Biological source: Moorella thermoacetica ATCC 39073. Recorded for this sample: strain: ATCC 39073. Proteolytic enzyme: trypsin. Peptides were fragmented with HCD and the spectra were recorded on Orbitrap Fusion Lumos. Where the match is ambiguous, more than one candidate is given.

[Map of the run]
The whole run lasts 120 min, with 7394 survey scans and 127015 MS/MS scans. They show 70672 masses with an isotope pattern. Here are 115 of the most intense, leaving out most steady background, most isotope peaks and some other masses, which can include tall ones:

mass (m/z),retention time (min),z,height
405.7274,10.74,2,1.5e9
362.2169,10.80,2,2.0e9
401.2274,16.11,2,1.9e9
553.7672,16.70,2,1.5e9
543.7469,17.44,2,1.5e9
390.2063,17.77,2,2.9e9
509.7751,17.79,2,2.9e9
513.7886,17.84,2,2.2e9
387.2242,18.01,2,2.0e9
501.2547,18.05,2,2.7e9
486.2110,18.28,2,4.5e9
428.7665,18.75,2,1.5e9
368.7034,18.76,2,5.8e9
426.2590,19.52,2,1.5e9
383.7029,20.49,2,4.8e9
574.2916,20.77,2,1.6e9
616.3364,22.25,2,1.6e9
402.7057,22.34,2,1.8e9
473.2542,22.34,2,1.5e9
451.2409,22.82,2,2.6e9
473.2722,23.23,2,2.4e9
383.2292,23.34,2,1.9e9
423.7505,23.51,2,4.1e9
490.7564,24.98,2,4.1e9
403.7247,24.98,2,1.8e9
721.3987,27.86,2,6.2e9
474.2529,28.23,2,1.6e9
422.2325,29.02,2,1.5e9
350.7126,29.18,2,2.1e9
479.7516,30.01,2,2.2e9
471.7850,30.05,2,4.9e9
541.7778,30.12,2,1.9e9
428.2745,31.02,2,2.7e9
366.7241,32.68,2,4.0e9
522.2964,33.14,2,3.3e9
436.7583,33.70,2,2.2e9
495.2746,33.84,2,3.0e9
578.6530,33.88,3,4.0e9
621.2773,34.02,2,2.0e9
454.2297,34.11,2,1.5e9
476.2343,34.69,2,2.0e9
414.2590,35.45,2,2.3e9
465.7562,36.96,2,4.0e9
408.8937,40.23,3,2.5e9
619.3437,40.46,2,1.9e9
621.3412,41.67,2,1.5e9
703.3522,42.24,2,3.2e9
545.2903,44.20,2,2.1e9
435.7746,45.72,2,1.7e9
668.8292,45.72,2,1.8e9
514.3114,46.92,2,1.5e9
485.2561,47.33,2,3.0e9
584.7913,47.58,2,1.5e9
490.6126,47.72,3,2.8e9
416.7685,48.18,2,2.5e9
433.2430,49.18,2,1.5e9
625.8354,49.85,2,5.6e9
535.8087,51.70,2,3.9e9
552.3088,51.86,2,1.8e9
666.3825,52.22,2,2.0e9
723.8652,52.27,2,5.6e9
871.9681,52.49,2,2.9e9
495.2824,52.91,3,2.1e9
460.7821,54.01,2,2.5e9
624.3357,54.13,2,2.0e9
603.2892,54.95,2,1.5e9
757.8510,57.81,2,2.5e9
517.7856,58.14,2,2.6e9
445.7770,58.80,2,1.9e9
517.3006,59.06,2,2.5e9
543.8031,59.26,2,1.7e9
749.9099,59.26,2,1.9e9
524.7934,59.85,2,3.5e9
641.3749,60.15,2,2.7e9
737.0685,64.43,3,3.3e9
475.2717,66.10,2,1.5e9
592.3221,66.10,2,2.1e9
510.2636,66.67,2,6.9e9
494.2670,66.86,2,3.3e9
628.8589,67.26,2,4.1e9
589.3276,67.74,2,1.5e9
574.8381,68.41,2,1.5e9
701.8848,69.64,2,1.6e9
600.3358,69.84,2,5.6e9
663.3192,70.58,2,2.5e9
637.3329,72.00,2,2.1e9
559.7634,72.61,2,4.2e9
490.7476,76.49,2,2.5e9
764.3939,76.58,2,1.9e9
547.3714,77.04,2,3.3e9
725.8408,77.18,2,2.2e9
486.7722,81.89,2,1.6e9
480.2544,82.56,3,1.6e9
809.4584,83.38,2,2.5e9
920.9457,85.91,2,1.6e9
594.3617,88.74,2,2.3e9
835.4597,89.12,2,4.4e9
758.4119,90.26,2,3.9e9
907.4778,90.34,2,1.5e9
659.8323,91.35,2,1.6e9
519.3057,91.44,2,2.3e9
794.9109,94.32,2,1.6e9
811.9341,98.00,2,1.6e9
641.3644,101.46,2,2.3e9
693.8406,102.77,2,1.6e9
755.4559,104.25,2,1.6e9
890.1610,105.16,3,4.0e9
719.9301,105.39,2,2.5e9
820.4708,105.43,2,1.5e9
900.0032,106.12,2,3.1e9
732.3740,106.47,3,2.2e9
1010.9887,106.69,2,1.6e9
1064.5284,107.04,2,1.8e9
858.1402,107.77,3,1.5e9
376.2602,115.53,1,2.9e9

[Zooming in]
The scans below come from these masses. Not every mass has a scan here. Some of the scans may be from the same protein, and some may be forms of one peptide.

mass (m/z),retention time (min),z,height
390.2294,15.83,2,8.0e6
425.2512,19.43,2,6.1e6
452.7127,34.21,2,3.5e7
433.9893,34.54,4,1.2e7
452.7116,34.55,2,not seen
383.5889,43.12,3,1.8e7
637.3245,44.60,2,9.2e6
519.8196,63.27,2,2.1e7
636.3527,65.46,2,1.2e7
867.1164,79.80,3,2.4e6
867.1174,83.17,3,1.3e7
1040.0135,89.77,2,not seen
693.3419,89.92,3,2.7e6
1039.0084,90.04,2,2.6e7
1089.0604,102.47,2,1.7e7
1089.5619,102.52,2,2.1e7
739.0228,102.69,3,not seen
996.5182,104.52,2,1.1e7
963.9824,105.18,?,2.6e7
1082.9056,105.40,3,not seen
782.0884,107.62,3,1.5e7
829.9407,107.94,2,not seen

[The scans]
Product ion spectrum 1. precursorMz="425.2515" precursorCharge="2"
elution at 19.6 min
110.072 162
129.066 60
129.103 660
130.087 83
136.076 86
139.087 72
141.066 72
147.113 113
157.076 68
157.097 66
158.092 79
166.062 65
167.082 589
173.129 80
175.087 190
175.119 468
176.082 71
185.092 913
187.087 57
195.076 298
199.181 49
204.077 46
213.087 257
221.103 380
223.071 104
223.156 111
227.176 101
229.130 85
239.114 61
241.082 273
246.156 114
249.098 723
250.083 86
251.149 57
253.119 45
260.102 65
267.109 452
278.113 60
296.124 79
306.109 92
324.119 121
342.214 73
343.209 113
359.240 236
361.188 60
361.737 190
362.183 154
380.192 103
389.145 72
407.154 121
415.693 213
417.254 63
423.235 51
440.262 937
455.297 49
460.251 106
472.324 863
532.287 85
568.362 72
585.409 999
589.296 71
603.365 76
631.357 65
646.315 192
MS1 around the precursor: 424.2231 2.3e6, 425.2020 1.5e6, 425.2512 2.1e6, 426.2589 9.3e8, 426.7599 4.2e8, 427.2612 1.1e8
Candidate: [-17.0265]-QGIKPPAR (prob. 0.99)
Fragment annotation: a2+ at 141.066, y1-NH3+ at 158.092, y1+ at 175.119, y2-NH3+ at 229.130, y2+ at 246.156, y3+ at 343.209, y4-NH3+ at 423.235, y4+ at 440.262, y5+ at 568.362

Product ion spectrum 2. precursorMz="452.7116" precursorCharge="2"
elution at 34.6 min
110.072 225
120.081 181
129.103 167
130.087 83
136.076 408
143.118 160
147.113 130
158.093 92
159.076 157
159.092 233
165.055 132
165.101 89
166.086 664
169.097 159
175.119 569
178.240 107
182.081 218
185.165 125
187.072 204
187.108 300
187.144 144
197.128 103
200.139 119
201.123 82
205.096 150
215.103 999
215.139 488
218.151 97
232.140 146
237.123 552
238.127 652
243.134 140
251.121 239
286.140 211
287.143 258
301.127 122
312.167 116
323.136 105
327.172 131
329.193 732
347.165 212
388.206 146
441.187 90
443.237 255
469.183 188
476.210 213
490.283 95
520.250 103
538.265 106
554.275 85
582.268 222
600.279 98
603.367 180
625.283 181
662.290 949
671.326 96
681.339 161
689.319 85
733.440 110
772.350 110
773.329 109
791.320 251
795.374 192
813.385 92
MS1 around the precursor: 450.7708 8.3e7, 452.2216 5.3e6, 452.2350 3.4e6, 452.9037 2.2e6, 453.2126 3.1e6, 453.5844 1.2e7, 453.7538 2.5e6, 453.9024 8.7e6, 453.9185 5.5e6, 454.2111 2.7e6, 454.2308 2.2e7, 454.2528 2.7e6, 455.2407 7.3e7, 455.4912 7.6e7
Candidate: LEWEGDR (prob. 0.99)
Fragment annotation: y1-NH3+ at 158.093, imm W at 159.092, y1+ at 175.119, a2+ at 215.139, b2+ at 243.134, y5-NH3++ at 323.136, y3+ at 347.165, y4+ at 476.210, y5+ at 662.290, y6-H2O+ at 773.329
Probable co-eluting peptide: EGYHLVNVNPGR/3 at m/z 452.23, with b2+ at 187.072, y2+ at 232.140, y3+ at 329.193, y4+ at 443.237, b5+ at 600.279, b7+ at 813.385

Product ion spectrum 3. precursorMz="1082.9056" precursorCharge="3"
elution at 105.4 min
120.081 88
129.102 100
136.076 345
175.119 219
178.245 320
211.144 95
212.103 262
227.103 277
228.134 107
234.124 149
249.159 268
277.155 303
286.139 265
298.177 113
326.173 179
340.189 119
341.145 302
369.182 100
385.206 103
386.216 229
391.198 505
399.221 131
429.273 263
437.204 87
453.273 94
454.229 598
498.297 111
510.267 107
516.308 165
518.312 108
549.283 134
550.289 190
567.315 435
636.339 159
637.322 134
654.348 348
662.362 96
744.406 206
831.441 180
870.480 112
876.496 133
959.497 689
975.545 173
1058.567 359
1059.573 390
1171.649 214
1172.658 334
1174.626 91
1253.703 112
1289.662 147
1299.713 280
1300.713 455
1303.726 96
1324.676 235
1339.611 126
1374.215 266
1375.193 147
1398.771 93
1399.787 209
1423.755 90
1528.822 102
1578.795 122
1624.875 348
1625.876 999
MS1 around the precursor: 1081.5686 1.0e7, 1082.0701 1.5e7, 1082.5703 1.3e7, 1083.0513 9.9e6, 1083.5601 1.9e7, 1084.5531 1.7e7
Candidate: GLDLVVANDVTRPGAGFGSDTNIVTLLYPGGR with an M+2 precursor (prob. 0.90)
Fragment annotation: imm F at 120.081, imm Y at 136.076, y1+ at 175.119, int PGG at 212.103, b3+ at 286.139, y4-NH3+ at 369.182, y4+ at 386.216, b4+ at 399.221, b5+ at 498.297, y5+ at 549.283, y5+ isotope at 550.289, y6+ at 662.362, y14-H2O++ at 744.406, y8+ at 876.496, y9+ at 975.545, y23++ at 1174.626, b12+ at 1253.703, y12+ at 1303.726, y26++ at 1324.676, y27++ at 1374.215, y28++ at 1423.755, y30-H2O++ at 1528.822

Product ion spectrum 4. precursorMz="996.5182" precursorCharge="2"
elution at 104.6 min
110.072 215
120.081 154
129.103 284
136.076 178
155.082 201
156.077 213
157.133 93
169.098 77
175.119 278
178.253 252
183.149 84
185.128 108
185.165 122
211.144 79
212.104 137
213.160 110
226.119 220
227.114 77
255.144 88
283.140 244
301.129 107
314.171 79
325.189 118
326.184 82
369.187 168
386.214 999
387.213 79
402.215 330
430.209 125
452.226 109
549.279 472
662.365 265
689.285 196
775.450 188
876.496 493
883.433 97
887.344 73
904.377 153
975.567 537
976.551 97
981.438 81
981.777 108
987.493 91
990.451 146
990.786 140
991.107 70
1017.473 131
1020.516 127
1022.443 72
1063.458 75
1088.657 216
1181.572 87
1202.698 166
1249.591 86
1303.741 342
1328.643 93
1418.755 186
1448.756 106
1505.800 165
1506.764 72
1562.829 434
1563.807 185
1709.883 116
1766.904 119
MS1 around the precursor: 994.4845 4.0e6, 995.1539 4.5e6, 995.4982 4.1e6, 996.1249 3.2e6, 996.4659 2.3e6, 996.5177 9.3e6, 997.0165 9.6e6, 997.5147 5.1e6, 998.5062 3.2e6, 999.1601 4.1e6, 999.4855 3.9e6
Candidate: PGAGFGSDTNIVTLLYPGGR (prob. 0.99)
Fragment annotation: imm F at 120.081, imm Y at 136.076, b2+ at 155.082, y1+ at 175.119, int IV-CO at 185.165, int PGG at 212.104, int IV at 213.160, b3+ at 226.119, a4+ at 255.144, b4+ at 283.140, y4-NH3+ at 369.187, y4+ at 386.214, a5+ at 402.215, b5+ at 430.209, y5+ at 549.279, y6+ at 662.365, b8+ at 689.285, y7+ at 775.450, y8+ at 876.496, b10-NH3+ at 887.344, b10+ at 904.377, y9+ at 975.567, p-H2O++ at 987.493, b11+ at 1017.473, y10+ at 1088.657, y11+ at 1202.698, y12+ at 1303.741, y13+ at 1418.755, y14+ at 1505.800, y15+ at 1562.829, y16+ at 1709.883, y17+ at 1766.904

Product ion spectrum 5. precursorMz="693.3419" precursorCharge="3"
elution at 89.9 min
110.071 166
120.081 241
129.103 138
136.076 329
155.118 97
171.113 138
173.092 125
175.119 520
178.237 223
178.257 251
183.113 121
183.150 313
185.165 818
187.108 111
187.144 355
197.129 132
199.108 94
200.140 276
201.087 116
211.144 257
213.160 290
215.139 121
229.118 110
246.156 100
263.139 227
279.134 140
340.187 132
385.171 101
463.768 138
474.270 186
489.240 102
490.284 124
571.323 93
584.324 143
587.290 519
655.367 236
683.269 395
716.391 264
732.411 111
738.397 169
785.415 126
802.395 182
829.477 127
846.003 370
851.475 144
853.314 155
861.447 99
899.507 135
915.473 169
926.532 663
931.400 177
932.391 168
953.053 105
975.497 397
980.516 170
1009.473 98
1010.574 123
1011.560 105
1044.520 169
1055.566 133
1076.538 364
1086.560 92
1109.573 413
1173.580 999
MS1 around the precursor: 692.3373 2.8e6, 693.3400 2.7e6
Candidate: AETTFGASEQEPLELALDR with an M+1 precursor (prob. 0.90)
Fragment annotation: imm F at 120.081, a2+ at 173.092, y1+ at 175.119, b2+ at 201.087, b4-H2O+ at 385.171, y8++ at 463.768, y4+ at 474.270, y6+ at 716.391, y7+ at 829.477, y8+ at 926.532, y9+ at 1055.566

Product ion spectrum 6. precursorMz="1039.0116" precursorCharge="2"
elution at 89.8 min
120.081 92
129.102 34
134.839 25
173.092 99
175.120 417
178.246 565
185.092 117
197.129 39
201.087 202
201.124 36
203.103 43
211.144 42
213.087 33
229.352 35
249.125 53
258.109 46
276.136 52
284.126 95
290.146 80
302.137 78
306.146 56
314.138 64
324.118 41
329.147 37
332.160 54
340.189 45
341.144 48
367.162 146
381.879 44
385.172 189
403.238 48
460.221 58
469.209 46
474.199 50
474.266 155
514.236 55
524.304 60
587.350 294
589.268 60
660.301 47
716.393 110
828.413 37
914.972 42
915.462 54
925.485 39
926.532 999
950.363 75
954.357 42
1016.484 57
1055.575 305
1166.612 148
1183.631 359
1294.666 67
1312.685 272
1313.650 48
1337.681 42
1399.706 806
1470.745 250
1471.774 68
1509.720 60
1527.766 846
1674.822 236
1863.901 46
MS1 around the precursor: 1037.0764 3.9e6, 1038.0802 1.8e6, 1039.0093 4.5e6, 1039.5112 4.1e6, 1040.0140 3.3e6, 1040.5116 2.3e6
Candidate: AETTFGASEQEPLELALDR (prob. 0.99)
Fragment annotation: imm F at 120.081, a2+ at 173.092, y1+ at 175.120, int TT-H2O at 185.092, b2+ at 201.087, int TT at 203.103, int PL at 211.144, int TF at 249.125, int EQ at 258.109, int FGA at 276.136, b3-H2O+ at 284.126, y2+ at 290.146, b3+ at 302.137, int TFG at 306.146, int EPL at 340.189, b4-H2O+ at 385.172, y4+ at 474.266, y5+ at 587.350, b6-H2O+ at 589.268, b7-H2O+ at 660.301, y6+ at 716.393, y8+ at 926.532, y9+ at 1055.575, y10-NH3+ at 1166.612, y10+ at 1183.631, y11-H2O+ at 1294.666, y11+ at 1312.685, y12+ at 1399.706, y13+ at 1470.745, y14+ at 1527.766, y15+ at 1674.822

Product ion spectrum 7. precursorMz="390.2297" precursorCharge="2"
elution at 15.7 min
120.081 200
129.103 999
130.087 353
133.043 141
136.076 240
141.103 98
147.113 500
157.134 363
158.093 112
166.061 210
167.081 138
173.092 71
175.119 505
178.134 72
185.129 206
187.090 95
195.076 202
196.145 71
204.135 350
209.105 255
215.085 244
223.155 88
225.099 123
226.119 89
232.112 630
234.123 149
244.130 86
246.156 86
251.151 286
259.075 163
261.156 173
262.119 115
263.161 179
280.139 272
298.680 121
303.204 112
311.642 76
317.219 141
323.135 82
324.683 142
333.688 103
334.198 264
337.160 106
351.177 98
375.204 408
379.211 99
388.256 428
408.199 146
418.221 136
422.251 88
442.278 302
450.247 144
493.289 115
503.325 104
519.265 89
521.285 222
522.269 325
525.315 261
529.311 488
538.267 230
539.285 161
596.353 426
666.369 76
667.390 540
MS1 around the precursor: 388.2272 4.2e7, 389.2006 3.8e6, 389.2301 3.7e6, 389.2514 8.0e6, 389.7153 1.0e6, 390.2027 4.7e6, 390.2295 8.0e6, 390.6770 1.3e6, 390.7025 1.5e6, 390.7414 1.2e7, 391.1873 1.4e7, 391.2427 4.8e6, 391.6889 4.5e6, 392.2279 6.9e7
Candidate: IHSPLGR (prob. 0.98)
Fragment annotation: y1-NH3+ at 158.093, y1+ at 175.119, a2+ at 223.155, b2+ at 251.151, y6-H2O++ at 324.683, y6++ at 333.688, y4+ at 442.278, y5+ at 529.311, y6+ at 666.369

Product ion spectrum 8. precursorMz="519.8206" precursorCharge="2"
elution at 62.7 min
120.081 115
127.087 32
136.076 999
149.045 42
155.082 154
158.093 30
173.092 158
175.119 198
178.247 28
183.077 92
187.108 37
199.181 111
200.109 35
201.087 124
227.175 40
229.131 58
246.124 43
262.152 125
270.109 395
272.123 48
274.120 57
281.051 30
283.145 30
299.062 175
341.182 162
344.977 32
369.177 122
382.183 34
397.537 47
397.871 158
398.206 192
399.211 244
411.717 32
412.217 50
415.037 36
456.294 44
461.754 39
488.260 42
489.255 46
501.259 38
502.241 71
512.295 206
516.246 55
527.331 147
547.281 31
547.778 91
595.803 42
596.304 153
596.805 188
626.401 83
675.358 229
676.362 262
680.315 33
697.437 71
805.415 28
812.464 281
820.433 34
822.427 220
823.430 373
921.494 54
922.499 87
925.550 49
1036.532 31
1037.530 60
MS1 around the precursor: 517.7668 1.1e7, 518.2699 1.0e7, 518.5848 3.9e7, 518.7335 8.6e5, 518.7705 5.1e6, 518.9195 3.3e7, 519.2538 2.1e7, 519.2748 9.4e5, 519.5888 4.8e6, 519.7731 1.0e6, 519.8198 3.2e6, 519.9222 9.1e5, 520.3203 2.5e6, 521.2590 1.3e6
Candidate: ILDAVAALPR (prob. 0.90)
Fragment annotation: y1-NH3+ at 158.093, y1+ at 175.119, a2+ at 199.181, b2+ at 227.175, y4+ at 456.294, y5+ at 527.331, y6+ at 626.401, y7+ at 697.437, y8+ at 812.464, y9+ at 925.550

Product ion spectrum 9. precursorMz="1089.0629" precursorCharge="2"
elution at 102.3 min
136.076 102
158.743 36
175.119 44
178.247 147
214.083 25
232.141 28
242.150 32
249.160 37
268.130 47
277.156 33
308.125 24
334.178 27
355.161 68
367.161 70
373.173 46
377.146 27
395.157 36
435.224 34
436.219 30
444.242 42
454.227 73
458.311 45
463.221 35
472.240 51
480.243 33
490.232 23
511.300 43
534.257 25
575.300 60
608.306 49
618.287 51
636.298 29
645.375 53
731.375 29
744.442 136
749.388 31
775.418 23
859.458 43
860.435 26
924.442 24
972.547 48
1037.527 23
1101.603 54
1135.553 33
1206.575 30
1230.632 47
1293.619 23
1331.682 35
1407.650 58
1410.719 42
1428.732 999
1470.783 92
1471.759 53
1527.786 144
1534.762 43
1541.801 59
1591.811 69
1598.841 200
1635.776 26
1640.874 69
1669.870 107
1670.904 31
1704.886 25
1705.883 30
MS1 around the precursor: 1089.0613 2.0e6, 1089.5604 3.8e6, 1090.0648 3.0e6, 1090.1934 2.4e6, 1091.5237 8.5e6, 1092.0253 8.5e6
Candidate: SSGYLAGLPTEEIDVTQALGR (prob. 0.99)
Fragment annotation: imm Y at 136.076, y1+ at 175.119, b3-H2O+ at 214.083, y2+ at 232.141, int LAG at 242.150, int YL-CO at 249.160, int YL at 277.156, int SGY at 308.125, int GYL at 334.178, a4+ at 367.161, b4-H2O+ at 377.146, b4+ at 395.157, b5-H2O+ at 490.232, a7+ at 608.306, b7-H2O+ at 618.287, b7+ at 636.298, y6+ at 645.375, b8-H2O+ at 731.375, y7+ at 744.442, b8+ at 749.388, y8+ at 859.458, y9+ at 972.547, y11+ at 1230.632, y12+ at 1331.682, y13-H2O+ at 1410.719, y13+ at 1428.732, y15+ at 1598.841, y16+ at 1669.870

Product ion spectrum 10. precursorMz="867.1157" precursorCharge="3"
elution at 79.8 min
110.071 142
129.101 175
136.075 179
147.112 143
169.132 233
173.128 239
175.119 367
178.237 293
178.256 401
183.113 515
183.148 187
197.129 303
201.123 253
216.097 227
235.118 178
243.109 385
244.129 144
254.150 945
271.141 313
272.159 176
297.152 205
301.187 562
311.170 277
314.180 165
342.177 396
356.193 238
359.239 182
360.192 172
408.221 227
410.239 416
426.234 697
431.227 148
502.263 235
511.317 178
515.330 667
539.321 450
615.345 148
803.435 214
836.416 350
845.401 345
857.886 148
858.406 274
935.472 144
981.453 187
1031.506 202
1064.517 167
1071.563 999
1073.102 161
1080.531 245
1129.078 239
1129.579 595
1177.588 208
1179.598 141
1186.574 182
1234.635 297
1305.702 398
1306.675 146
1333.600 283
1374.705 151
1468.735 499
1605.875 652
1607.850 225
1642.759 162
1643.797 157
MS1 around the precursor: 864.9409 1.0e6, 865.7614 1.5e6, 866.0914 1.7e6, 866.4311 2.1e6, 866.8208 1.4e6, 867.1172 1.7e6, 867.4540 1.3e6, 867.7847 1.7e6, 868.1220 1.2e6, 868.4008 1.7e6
Candidate: VTAAPVYAAISSPHYPAAAMDGIAVR (prob. 0.90)
Fragment annotation: imm H at 110.071, imm Y at 136.075, a2+ at 173.128, y1+ at 175.119, b2-H2O+ at 183.113, b2+ at 201.123, int TAA at 244.129, b3-H2O+ at 254.150, b3+ at 272.159, int PAAA at 311.170, int PVY at 360.192, int APVY at 431.227, int PVYAA at 502.263, y5+ at 515.330, b6+ at 539.321, int PVYAAI at 615.345, y11+ at 1071.563, y21++ at 1080.531, y22++ at 1129.078, y22++ isotope at 1129.579, y12+ at 1234.635, y14+ at 1468.735, b16-H2O+ at 1607.850

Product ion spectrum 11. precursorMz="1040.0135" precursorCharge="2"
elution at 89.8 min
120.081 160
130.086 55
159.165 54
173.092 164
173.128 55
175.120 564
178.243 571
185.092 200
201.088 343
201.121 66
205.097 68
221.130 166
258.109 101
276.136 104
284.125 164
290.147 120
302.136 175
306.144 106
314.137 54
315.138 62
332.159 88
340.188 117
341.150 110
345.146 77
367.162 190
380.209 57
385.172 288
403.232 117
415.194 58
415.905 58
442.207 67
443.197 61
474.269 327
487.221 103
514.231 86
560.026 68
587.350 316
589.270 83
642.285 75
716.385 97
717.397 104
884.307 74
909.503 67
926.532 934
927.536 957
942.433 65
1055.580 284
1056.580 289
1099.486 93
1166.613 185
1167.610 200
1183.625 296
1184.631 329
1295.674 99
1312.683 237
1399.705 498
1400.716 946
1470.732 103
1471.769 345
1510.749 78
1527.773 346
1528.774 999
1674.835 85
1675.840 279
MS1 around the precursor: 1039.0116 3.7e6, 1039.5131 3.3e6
Candidate: AETTFGASEQEPLELALDR with an M+2 precursor (prob. 0.99)
Fragment annotation: imm F at 120.081, a2+ at 173.092, y1+ at 175.120, b2+ at 201.088, int FG at 205.097, int EQ at 258.109, int FGA at 276.136, b3-H2O+ at 284.125, y2+ at 290.147, b3+ at 302.136, int TFG at 306.144, int EPL at 340.188, b4-H2O+ at 385.172, y3+ at 403.232, y4+ at 474.269, y5+ at 587.350, b6-H2O+ at 589.270, y6+ at 716.385, y8-NH3+ at 909.503, y8+ at 926.532, y8+ isotope at 927.536, y9+ at 1055.580, y9+ isotope at 1056.580, y10-NH3+ at 1166.613, y10-NH3+ isotope at 1167.610, y10+ at 1183.625, y10+ isotope at 1184.631, y11+ at 1312.683, y12+ at 1399.705, y12+ isotope at 1400.716, y13+ at 1470.732, y14-NH3+ at 1510.749, y14+ at 1527.773, y14+ isotope at 1528.774, y15+ at 1674.835, y15+ isotope at 1675.840

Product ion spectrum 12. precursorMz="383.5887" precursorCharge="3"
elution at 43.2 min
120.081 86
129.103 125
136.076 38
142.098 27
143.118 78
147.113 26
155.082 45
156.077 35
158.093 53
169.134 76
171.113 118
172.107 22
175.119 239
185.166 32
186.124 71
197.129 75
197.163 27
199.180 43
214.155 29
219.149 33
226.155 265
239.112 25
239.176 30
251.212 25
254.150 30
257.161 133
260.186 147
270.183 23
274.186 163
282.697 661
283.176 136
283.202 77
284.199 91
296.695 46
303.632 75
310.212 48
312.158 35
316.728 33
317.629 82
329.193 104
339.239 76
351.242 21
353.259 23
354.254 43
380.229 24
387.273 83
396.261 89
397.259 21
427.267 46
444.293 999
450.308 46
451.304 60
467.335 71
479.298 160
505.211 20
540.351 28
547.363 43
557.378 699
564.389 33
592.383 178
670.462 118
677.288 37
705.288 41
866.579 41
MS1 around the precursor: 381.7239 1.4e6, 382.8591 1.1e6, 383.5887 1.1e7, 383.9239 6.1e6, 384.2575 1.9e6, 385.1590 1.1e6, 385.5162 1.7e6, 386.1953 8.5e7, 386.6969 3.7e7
Candidate: PGKPVILGIVR (prob. 0.99)
Fragment annotation: int LG-CO at 143.118, b2+ at 155.082, y1-NH3+ at 158.093, int PV-CO at 169.134, int LG at 171.113, y1+ at 175.119, int GK at 186.124, int PV at 197.129, int KP at 226.155, y2-NH3+ at 257.161, int GIV at 270.183, y2+ at 274.186, b3+ at 283.176, int ILG at 284.199, b6++ at 296.695, int PVI at 310.212, b4+ at 380.229, y3+ at 387.273, y4-NH3+ at 427.267, y4+ at 444.293, a5+ at 451.304, b5+ at 479.298, y5-NH3+ at 540.351, y5+ at 557.378, a6+ at 564.389, b6+ at 592.383, y6+ at 670.462, y8+ at 866.579

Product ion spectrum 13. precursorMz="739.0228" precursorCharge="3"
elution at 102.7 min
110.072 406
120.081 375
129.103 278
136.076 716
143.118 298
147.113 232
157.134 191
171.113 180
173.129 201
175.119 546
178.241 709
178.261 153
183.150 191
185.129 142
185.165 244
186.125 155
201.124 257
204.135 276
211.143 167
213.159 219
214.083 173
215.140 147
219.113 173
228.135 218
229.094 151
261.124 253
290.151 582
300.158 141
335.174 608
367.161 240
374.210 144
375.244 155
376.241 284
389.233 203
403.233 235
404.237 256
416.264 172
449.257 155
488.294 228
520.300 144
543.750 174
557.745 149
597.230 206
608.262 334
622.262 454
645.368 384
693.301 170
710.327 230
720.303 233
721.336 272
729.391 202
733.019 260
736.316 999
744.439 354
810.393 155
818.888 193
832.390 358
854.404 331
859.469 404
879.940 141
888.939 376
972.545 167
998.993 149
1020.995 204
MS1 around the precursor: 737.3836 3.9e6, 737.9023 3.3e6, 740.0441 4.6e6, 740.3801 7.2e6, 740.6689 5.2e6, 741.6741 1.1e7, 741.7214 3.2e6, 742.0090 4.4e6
Candidate: SSGYLAGLPTEEIDVTQALGR plus a calcium ion in place of two protons (+37.947 Da), site not determined (prob. 0.40)
Fragment annotation: imm Y at 136.076, y1+ at 175.119, b3-H2O+ at 214.083, y4+ at 416.264, y6+ at 645.368, p-H2O+++ at 733.019, y7+ at 744.439, y15-NH3++ at 810.393, y15++ at 818.888, y16++ at 854.404, y8+ at 859.469, y9+ at 972.545, y19++ at 1020.995

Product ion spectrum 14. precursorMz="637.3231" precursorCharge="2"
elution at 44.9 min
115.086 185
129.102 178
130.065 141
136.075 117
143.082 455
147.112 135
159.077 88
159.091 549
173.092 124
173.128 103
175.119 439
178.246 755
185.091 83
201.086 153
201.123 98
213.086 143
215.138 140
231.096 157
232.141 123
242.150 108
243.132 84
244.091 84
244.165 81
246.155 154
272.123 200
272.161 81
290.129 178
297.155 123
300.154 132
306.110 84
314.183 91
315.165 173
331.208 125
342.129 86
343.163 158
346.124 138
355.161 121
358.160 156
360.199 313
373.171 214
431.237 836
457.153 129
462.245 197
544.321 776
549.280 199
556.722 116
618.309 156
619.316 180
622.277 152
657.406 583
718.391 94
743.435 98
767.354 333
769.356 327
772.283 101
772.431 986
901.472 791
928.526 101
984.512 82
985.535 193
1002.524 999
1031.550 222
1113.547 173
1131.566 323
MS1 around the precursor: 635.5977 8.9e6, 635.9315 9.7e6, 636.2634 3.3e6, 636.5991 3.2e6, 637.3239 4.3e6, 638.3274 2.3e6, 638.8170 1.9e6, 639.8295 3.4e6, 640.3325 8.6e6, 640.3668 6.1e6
Candidate: AAETEDLLANAR (prob. 0.99)
Fragment annotation: a2+ at 115.086, b2+ at 143.082, int AE-CO at 173.092, y1+ at 175.119, int AE at 201.086, int ET-H2O at 213.086, int ET at 231.096, y2+ at 246.155, b3+ at 272.123, int TED at 346.124, b4-H2O+ at 355.161, int EDL at 358.160, y3+ at 360.199, b4+ at 373.171, y4+ at 431.237, y5+ at 544.321, y6+ at 657.406, y7+ at 772.431, y8+ at 901.472, y9-H2O+ at 984.512, y9+ at 1002.524, y10-H2O+ at 1113.547, y10+ at 1131.566

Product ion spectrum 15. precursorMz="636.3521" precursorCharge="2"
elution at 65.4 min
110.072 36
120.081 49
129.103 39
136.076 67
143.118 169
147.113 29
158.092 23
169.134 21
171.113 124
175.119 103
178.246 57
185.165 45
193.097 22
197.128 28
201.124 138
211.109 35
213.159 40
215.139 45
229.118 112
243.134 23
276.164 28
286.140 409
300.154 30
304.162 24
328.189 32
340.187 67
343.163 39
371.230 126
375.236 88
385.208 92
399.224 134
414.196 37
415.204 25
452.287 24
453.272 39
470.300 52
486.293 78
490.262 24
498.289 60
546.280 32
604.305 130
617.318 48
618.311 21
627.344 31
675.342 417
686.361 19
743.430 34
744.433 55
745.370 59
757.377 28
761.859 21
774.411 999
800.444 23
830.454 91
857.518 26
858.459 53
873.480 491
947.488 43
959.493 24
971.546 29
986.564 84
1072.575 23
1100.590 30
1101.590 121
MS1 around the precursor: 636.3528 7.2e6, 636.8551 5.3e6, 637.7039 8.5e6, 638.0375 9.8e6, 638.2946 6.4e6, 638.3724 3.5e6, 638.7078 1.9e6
Candidate: GLDLVVANDVTR (prob. 0.99)
Fragment annotation: a2+ at 143.118, y1-NH3+ at 158.092, b2+ at 171.113, y1+ at 175.119, int LV-CO at 185.165, int VT at 201.124, int LV at 213.159, int LD at 229.118, y2+ at 276.164, b3+ at 286.140, int DLV at 328.189, a4+ at 371.230, y3+ at 375.236, b4+ at 399.224, a5+ at 470.300, y4+ at 490.262, b5+ at 498.289, y5+ at 604.305, p-H2O++ at 627.344, y6+ at 675.342, y7-NH3+ at 757.377, y7+ at 774.411, y8+ at 873.480, y9+ at 986.564, y10+ at 1101.590

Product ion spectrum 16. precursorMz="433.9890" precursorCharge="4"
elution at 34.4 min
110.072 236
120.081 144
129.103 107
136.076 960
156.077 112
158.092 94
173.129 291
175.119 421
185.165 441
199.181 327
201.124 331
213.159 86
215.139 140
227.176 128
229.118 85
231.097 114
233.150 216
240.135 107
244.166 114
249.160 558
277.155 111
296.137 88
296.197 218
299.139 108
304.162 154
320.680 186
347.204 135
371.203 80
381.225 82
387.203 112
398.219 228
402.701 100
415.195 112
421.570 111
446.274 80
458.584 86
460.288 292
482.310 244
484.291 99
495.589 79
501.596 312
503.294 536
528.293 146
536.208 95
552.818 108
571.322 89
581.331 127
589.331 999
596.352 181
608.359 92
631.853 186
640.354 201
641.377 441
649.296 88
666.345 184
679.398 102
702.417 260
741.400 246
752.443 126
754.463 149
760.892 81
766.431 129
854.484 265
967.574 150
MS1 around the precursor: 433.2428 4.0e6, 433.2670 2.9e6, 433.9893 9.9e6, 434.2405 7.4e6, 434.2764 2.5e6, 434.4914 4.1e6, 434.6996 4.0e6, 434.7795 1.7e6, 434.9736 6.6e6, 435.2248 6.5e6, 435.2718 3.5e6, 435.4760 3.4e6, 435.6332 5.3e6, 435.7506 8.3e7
Candidate: LVEETGHLLTHGVATR (prob. 0.99)
Fragment annotation: imm H at 110.072, y1-NH3+ at 158.092, y1+ at 175.119, a2+ at 185.165, b2+ at 213.159, int TGH at 296.137, y6++ at 320.680, y3+ at 347.204, y7++ at 371.203, y12+++ at 421.570, y4+ at 446.274, y9++ at 484.291, y5+ at 503.294, y10++ at 552.818, y11++ at 581.331, y12++ at 631.853, y6+ at 640.354, y7+ at 741.400, y14++ at 760.892, y8+ at 854.484, y9+ at 967.574

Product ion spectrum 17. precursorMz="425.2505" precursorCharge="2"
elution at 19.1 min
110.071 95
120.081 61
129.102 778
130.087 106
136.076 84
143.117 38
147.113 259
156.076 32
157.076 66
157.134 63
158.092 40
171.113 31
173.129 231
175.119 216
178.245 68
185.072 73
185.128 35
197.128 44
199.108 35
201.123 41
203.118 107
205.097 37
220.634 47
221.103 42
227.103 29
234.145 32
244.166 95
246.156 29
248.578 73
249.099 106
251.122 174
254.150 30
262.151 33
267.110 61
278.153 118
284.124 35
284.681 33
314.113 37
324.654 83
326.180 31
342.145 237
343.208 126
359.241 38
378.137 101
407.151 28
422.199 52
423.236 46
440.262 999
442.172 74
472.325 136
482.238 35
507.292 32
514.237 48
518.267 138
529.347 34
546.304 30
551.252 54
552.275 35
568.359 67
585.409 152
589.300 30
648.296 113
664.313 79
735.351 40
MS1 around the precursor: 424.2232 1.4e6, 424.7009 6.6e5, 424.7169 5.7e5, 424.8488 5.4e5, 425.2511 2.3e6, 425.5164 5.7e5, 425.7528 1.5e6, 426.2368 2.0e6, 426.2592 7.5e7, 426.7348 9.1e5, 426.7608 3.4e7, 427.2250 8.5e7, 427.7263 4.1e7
The same precursor as scan 1 and at about the same time. Recurring here: that scan's y1+, y2+, y3+, y4+ and y5+.
Candidate: [-17.0265]-QGIKPPAR (prob. 0.99)
Fragment annotation: y1-NH3+ at 158.092, y1+ at 175.119, y4++ at 220.634, y2+ at 246.156, b5++ at 254.150, y5++ at 284.681, y3-NH3+ at 326.180, y3+ at 343.208, y4-NH3+ at 423.236, y4+ at 440.262, b5+ at 507.292, y5+ at 568.359

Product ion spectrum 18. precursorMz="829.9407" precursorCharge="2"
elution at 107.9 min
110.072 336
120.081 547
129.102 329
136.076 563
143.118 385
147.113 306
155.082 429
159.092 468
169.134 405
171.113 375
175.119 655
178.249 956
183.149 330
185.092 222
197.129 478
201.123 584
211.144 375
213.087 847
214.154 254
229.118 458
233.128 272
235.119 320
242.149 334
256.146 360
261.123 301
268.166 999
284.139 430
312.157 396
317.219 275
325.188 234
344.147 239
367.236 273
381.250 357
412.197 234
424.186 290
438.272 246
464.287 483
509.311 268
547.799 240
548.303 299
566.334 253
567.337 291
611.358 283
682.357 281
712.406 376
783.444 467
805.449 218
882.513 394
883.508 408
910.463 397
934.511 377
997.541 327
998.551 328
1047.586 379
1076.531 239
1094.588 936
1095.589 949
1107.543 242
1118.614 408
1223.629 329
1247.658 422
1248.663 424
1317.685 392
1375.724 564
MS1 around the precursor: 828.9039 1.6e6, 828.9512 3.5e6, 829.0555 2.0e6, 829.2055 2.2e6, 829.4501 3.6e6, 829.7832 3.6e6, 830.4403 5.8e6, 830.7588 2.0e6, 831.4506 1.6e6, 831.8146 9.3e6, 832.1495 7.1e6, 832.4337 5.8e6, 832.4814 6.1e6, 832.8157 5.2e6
Candidate: PWQEALEEFLGALR (prob. 0.90)
Fragment annotation: imm F at 120.081, imm W at 159.092, y1+ at 175.119, a2+ at 256.146, b2+ at 284.139, b3+ at 412.197, y7+ at 805.449, y8+ at 934.511, y9+ at 1047.586, y10+ at 1118.614, y11+ at 1247.658, y11+ isotope at 1248.663, y12+ at 1375.724

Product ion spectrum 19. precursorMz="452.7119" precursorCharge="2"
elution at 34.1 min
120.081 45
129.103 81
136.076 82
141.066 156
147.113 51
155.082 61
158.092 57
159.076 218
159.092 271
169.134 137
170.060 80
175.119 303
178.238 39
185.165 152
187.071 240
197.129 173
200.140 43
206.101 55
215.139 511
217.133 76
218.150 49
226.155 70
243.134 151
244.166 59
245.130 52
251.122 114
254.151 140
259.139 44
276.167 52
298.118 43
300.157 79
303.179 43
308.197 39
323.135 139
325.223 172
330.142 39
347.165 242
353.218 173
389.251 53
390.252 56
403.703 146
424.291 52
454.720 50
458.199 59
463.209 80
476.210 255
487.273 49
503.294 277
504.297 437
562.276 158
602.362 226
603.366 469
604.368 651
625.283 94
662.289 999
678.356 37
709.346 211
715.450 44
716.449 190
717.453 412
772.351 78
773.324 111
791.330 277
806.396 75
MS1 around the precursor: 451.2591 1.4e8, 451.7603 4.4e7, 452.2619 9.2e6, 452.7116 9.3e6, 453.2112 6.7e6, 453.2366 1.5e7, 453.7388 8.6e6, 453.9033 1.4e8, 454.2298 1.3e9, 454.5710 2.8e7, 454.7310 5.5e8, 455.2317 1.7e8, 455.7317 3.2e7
Same precursor as scan 2 and at about the same time. The peaks in common include that scan's b2+, y1+, y3+, y4+ and y5+.
Candidate: LEWEGDR (prob. 0.99)
Fragment annotation: y1-NH3+ at 158.092, imm W at 159.092, y1+ at 175.119, a2+ at 215.139, b2+ at 243.134, y5-NH3++ at 323.135, y3-NH3+ at 330.142, y3+ at 347.165, y4-H2O+ at 458.199, y4+ at 476.210, y5+ at 662.289, y6-H2O+ at 773.324, y6+ at 791.330
Probable co-eluting peptide: VPFVC[+57.0215]GAR/2 at m/z 453.24, with b2+ at 197.129, y3+ at 303.179, y4+ at 463.209, y5+ at 562.276, y6+ at 709.346, y7+ at 806.396

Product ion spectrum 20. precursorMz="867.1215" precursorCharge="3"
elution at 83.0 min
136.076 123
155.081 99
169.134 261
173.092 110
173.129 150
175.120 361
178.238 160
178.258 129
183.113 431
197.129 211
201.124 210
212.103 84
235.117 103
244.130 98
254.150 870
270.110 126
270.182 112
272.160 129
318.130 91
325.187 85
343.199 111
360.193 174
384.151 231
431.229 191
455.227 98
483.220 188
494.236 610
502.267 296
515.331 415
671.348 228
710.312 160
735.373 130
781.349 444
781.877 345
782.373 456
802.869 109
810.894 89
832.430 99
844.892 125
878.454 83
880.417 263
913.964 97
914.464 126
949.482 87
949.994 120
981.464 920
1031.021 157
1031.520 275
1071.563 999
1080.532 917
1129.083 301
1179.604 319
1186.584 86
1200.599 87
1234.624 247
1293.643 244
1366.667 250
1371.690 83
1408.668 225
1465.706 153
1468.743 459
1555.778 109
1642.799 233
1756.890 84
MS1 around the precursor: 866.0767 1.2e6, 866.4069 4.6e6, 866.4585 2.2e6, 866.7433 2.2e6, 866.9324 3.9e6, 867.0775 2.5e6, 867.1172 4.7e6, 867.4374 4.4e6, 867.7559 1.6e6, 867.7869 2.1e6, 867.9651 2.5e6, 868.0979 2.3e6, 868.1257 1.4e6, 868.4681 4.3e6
The same precursor as scan 10, but 3 min later. The peaks in common include scan 10's b3+, y1+, y5+, y11+, y12+, y14+, y21++ and y22++.
Candidate: VTAAPVYAAISSPHYPAAAMDGIAVR (prob. 0.99)
Fragment annotation: imm Y at 136.076, int TA-H2O at 155.081, int PV-CO at 169.134, int TA at 173.092, a2+ at 173.129, y1+ at 175.120, b2-H2O+ at 183.113, int PV at 197.129, b2+ at 201.124, int TAA at 244.130, b3-H2O+ at 254.150, b3+ at 272.160, b4-H2O+ at 325.187, b4+ at 343.199, int PVY at 360.193, int APVY at 431.229, int PVYAA at 502.267, y5+ at 515.331, y8+ at 832.430, y17++ at 878.454, y18++ at 913.964, y18++ isotope at 914.464, y19++ at 949.482, y20++ at 1031.021, y20++ isotope at 1031.520, y11+ at 1071.563, y21++ at 1080.532, y22++ at 1129.083, y12+ at 1234.624, y13+ at 1371.690, y14+ at 1468.743, y15+ at 1555.778, y16+ at 1642.799

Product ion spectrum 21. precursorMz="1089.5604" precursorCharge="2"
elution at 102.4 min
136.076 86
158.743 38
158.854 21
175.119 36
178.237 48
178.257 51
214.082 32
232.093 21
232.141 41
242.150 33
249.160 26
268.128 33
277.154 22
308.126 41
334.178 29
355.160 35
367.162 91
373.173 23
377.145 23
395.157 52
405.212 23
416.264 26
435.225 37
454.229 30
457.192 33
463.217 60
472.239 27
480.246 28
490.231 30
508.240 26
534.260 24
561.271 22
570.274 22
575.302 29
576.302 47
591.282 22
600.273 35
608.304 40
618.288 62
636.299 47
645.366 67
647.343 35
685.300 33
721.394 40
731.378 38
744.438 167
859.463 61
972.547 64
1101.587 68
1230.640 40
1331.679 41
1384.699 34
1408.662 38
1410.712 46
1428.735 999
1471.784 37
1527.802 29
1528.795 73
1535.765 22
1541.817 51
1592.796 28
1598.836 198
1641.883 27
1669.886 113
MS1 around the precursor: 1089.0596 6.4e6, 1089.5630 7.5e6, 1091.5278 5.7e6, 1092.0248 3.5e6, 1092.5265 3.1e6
Candidate: SSGYLAGLPTEEIDVTQALGR with an M+1 precursor (prob. 0.99)
Fragment annotation: imm Y at 136.076, y1+ at 175.119, b3-H2O+ at 214.082, b3+ at 232.093, y2+ at 232.141, int LAG at 242.150, int YL-CO at 249.160, int YL at 277.154, int SGY at 308.126, int GYL at 334.178, a4+ at 367.162, b4-H2O+ at 377.145, b4+ at 395.157, int GYLA at 405.212, y4+ at 416.264, int PTEE at 457.192, a5+ at 480.246, b5-H2O+ at 490.231, b5+ at 508.240, b6-H2O+ at 561.271, int PTEEI at 570.274, a7+ at 608.304, b7-H2O+ at 618.288, b7+ at 636.299, y6+ at 645.366, int PTEEID at 685.300, b8-H2O+ at 731.378, y7+ at 744.438, y8+ at 859.463, y9+ at 972.547, y10+ at 1101.587, y11+ at 1230.640, y12+ at 1331.679, y13-H2O+ at 1410.712, y13+ at 1428.735, y14+ at 1541.817, y15+ at 1598.836, y16+ at 1669.886

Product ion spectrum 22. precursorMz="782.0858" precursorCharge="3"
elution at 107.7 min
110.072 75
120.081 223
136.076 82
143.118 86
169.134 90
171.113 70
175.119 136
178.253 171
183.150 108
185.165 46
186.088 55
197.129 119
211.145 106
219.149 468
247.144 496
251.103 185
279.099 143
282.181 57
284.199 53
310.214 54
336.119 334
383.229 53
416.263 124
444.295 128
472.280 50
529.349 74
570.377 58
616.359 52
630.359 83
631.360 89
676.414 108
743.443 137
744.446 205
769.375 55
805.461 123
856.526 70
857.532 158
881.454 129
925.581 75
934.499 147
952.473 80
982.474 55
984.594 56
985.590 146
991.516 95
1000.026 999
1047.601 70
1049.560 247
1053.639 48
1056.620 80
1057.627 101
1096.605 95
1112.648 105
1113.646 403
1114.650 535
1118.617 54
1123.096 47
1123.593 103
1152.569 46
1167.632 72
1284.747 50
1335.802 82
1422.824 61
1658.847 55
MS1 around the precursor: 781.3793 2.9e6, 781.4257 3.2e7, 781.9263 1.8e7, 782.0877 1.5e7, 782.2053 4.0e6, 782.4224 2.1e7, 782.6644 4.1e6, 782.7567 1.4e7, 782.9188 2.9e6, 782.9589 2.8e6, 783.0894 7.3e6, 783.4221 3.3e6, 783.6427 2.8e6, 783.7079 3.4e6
Compared with scan 18, the neutral mass is about 685.37 Da heavier. Recurring here: scan 18's y1+, y7+, y8+, y9+ and y10+.
Candidate: VFVPSRPWQEALEEFLGALR (prob. 0.99)
Fragment annotation: imm F at 120.081, int LG-CO at 143.118, int VP-CO at 169.134, int LG at 171.113, y1+ at 175.119, int VP at 197.129, a2+ at 219.149, b2+ at 247.144, b7-H2O++ at 383.229, y4+ at 416.263, y5+ at 529.349, y6+ at 676.414, y7+ at 805.461, y8+ at 934.499, y17-NH3++ at 991.516, y17++ at 1000.026, y9+ at 1047.601, y18++ at 1049.560, y10+ at 1118.617, y19++ at 1123.096, y19++ isotope at 1123.593, y14+ at 1658.847

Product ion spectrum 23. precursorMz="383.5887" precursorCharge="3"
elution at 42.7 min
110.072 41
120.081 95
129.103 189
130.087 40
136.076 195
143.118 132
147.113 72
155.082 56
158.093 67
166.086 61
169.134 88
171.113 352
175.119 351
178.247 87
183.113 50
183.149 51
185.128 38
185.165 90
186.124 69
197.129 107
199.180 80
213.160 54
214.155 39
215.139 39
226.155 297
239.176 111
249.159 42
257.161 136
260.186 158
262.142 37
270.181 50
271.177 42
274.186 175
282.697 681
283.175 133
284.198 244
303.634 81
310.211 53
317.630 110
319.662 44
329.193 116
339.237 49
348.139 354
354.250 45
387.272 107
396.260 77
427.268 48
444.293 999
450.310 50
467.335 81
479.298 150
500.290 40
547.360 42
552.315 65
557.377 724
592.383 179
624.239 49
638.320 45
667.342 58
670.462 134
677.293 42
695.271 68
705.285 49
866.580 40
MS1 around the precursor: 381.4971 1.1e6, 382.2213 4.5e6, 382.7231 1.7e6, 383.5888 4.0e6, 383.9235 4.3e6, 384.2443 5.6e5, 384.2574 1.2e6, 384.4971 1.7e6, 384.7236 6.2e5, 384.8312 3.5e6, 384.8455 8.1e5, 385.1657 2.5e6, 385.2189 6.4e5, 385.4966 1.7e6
Same precursor as scan 12 and at about the same time. Recurring here: that scan's b6+, y1+, y2+, y3+, y4+, y5+, y6+ and y8+.
Candidate: PGKPVILGIVR (prob. 0.99)
Fragment annotation: b2+ at 155.082, y1-NH3+ at 158.093, y1+ at 175.119, y2-NH3+ at 257.161, int GIV at 270.181, y2+ at 274.186, b3+ at 283.175, int ILG at 284.198, int PVI at 310.211, y3+ at 387.272, y4-NH3+ at 427.268, y4+ at 444.293, b5+ at 479.298, y5+ at 557.377, b6+ at 592.383, y6+ at 670.462, y8+ at 866.580

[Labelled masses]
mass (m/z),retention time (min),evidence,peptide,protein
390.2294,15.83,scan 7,IHSPLGR,Molybdopterin molybdenumtransferase (Q2RGL1)
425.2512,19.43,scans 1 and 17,[-17.0265]-QGIKPPAR,Molybdopterin molybdenumtransferase (Q2RGL1)
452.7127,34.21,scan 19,LEWEGDR,Molybdopterin molybdenumtransferase (Q2RGL1)
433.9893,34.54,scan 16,LVEETGHLLTHGVATR,Molybdopterin molybdenumtransferase (Q2RGL1)
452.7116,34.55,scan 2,LEWEGDR,Molybdopterin molybdenumtransferase (Q2RGL1)
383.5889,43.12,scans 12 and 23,PGKPVILGIVR,Molybdopterin molybdenumtransferase (Q2RGL1)
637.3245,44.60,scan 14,AAETEDLLANAR,coaBC
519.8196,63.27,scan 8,ILDAVAALPR,coaBC
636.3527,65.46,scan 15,GLDLVVANDVTR,coaBC
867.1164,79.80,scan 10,VTAAPVYAAISSPHYPAAAMDGIAVR,Molybdopterin molybdenumtransferase (Q2RGL1)
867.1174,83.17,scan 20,VTAAPVYAAISSPHYPAAAMDGIAVR,Molybdopterin molybdenumtransferase (Q2RGL1)
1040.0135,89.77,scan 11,AETTFGASEQEPLELALDR with an M+2 precursor,Molybdopterin molybdenumtransferase (Q2RGL1)
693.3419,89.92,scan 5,AETTFGASEQEPLELALDR with an M+1 precursor,Molybdopterin molybdenumtransferase (Q2RGL1)
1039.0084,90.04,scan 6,AETTFGASEQEPLELALDR,Molybdopterin molybdenumtransferase (Q2RGL1)
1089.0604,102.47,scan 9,SSGYLAGLPTEEIDVTQALGR,Molybdopterin molybdenumtransferase (Q2RGL1)
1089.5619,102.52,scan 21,SSGYLAGLPTEEIDVTQALGR with an M+1 precursor,Molybdopterin molybdenumtransferase (Q2RGL1)
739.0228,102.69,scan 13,"SSGYLAGLPTEEIDVTQALGR and a calcium ion in place of two protons (+37.947 Da), position not fixed by the fragments (only a guess)","Molybdopterin molybdenumtransferase (Q2RGL1), if the peptide is right"
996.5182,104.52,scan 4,PGAGFGSDTNIVTLLYPGGR,coaBC
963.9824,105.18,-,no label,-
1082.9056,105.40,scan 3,GLDLVVANDVTRPGAGFGSDTNIVTLLYPGGR with an M+2 precursor,coaBC
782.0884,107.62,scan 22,VFVPSRPWQEALEEFLGALR,Molybdopterin molybdenumtransferase (Q2RGL1)
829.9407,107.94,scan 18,PWQEALEEFLGALR,Molybdopterin molybdenumtransferase (Q2RGL1)

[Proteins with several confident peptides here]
- Scans 1, 2, 5, 6, 7, 9, 10, 11, 12, 16, 17, 18, 19, 20, 21, 22 and 23: 10 peptides of Molybdopterin molybdenumtransferase (Moth_2136, Q2RGL1). These scans cover residues 7-92, 264-290, 320-327, 338-344 and 352-358 of its 407 residues. Scan 13 may belong here too.
- Scans 3, 4, 8, 14 and 15: 5 peptides of Coenzyme A biosynthesis bifunctional protein CoaBC (coaBC, Q2RK29). These scans cover residues 324-335, 342-373 and 389-398 of its 410 residues.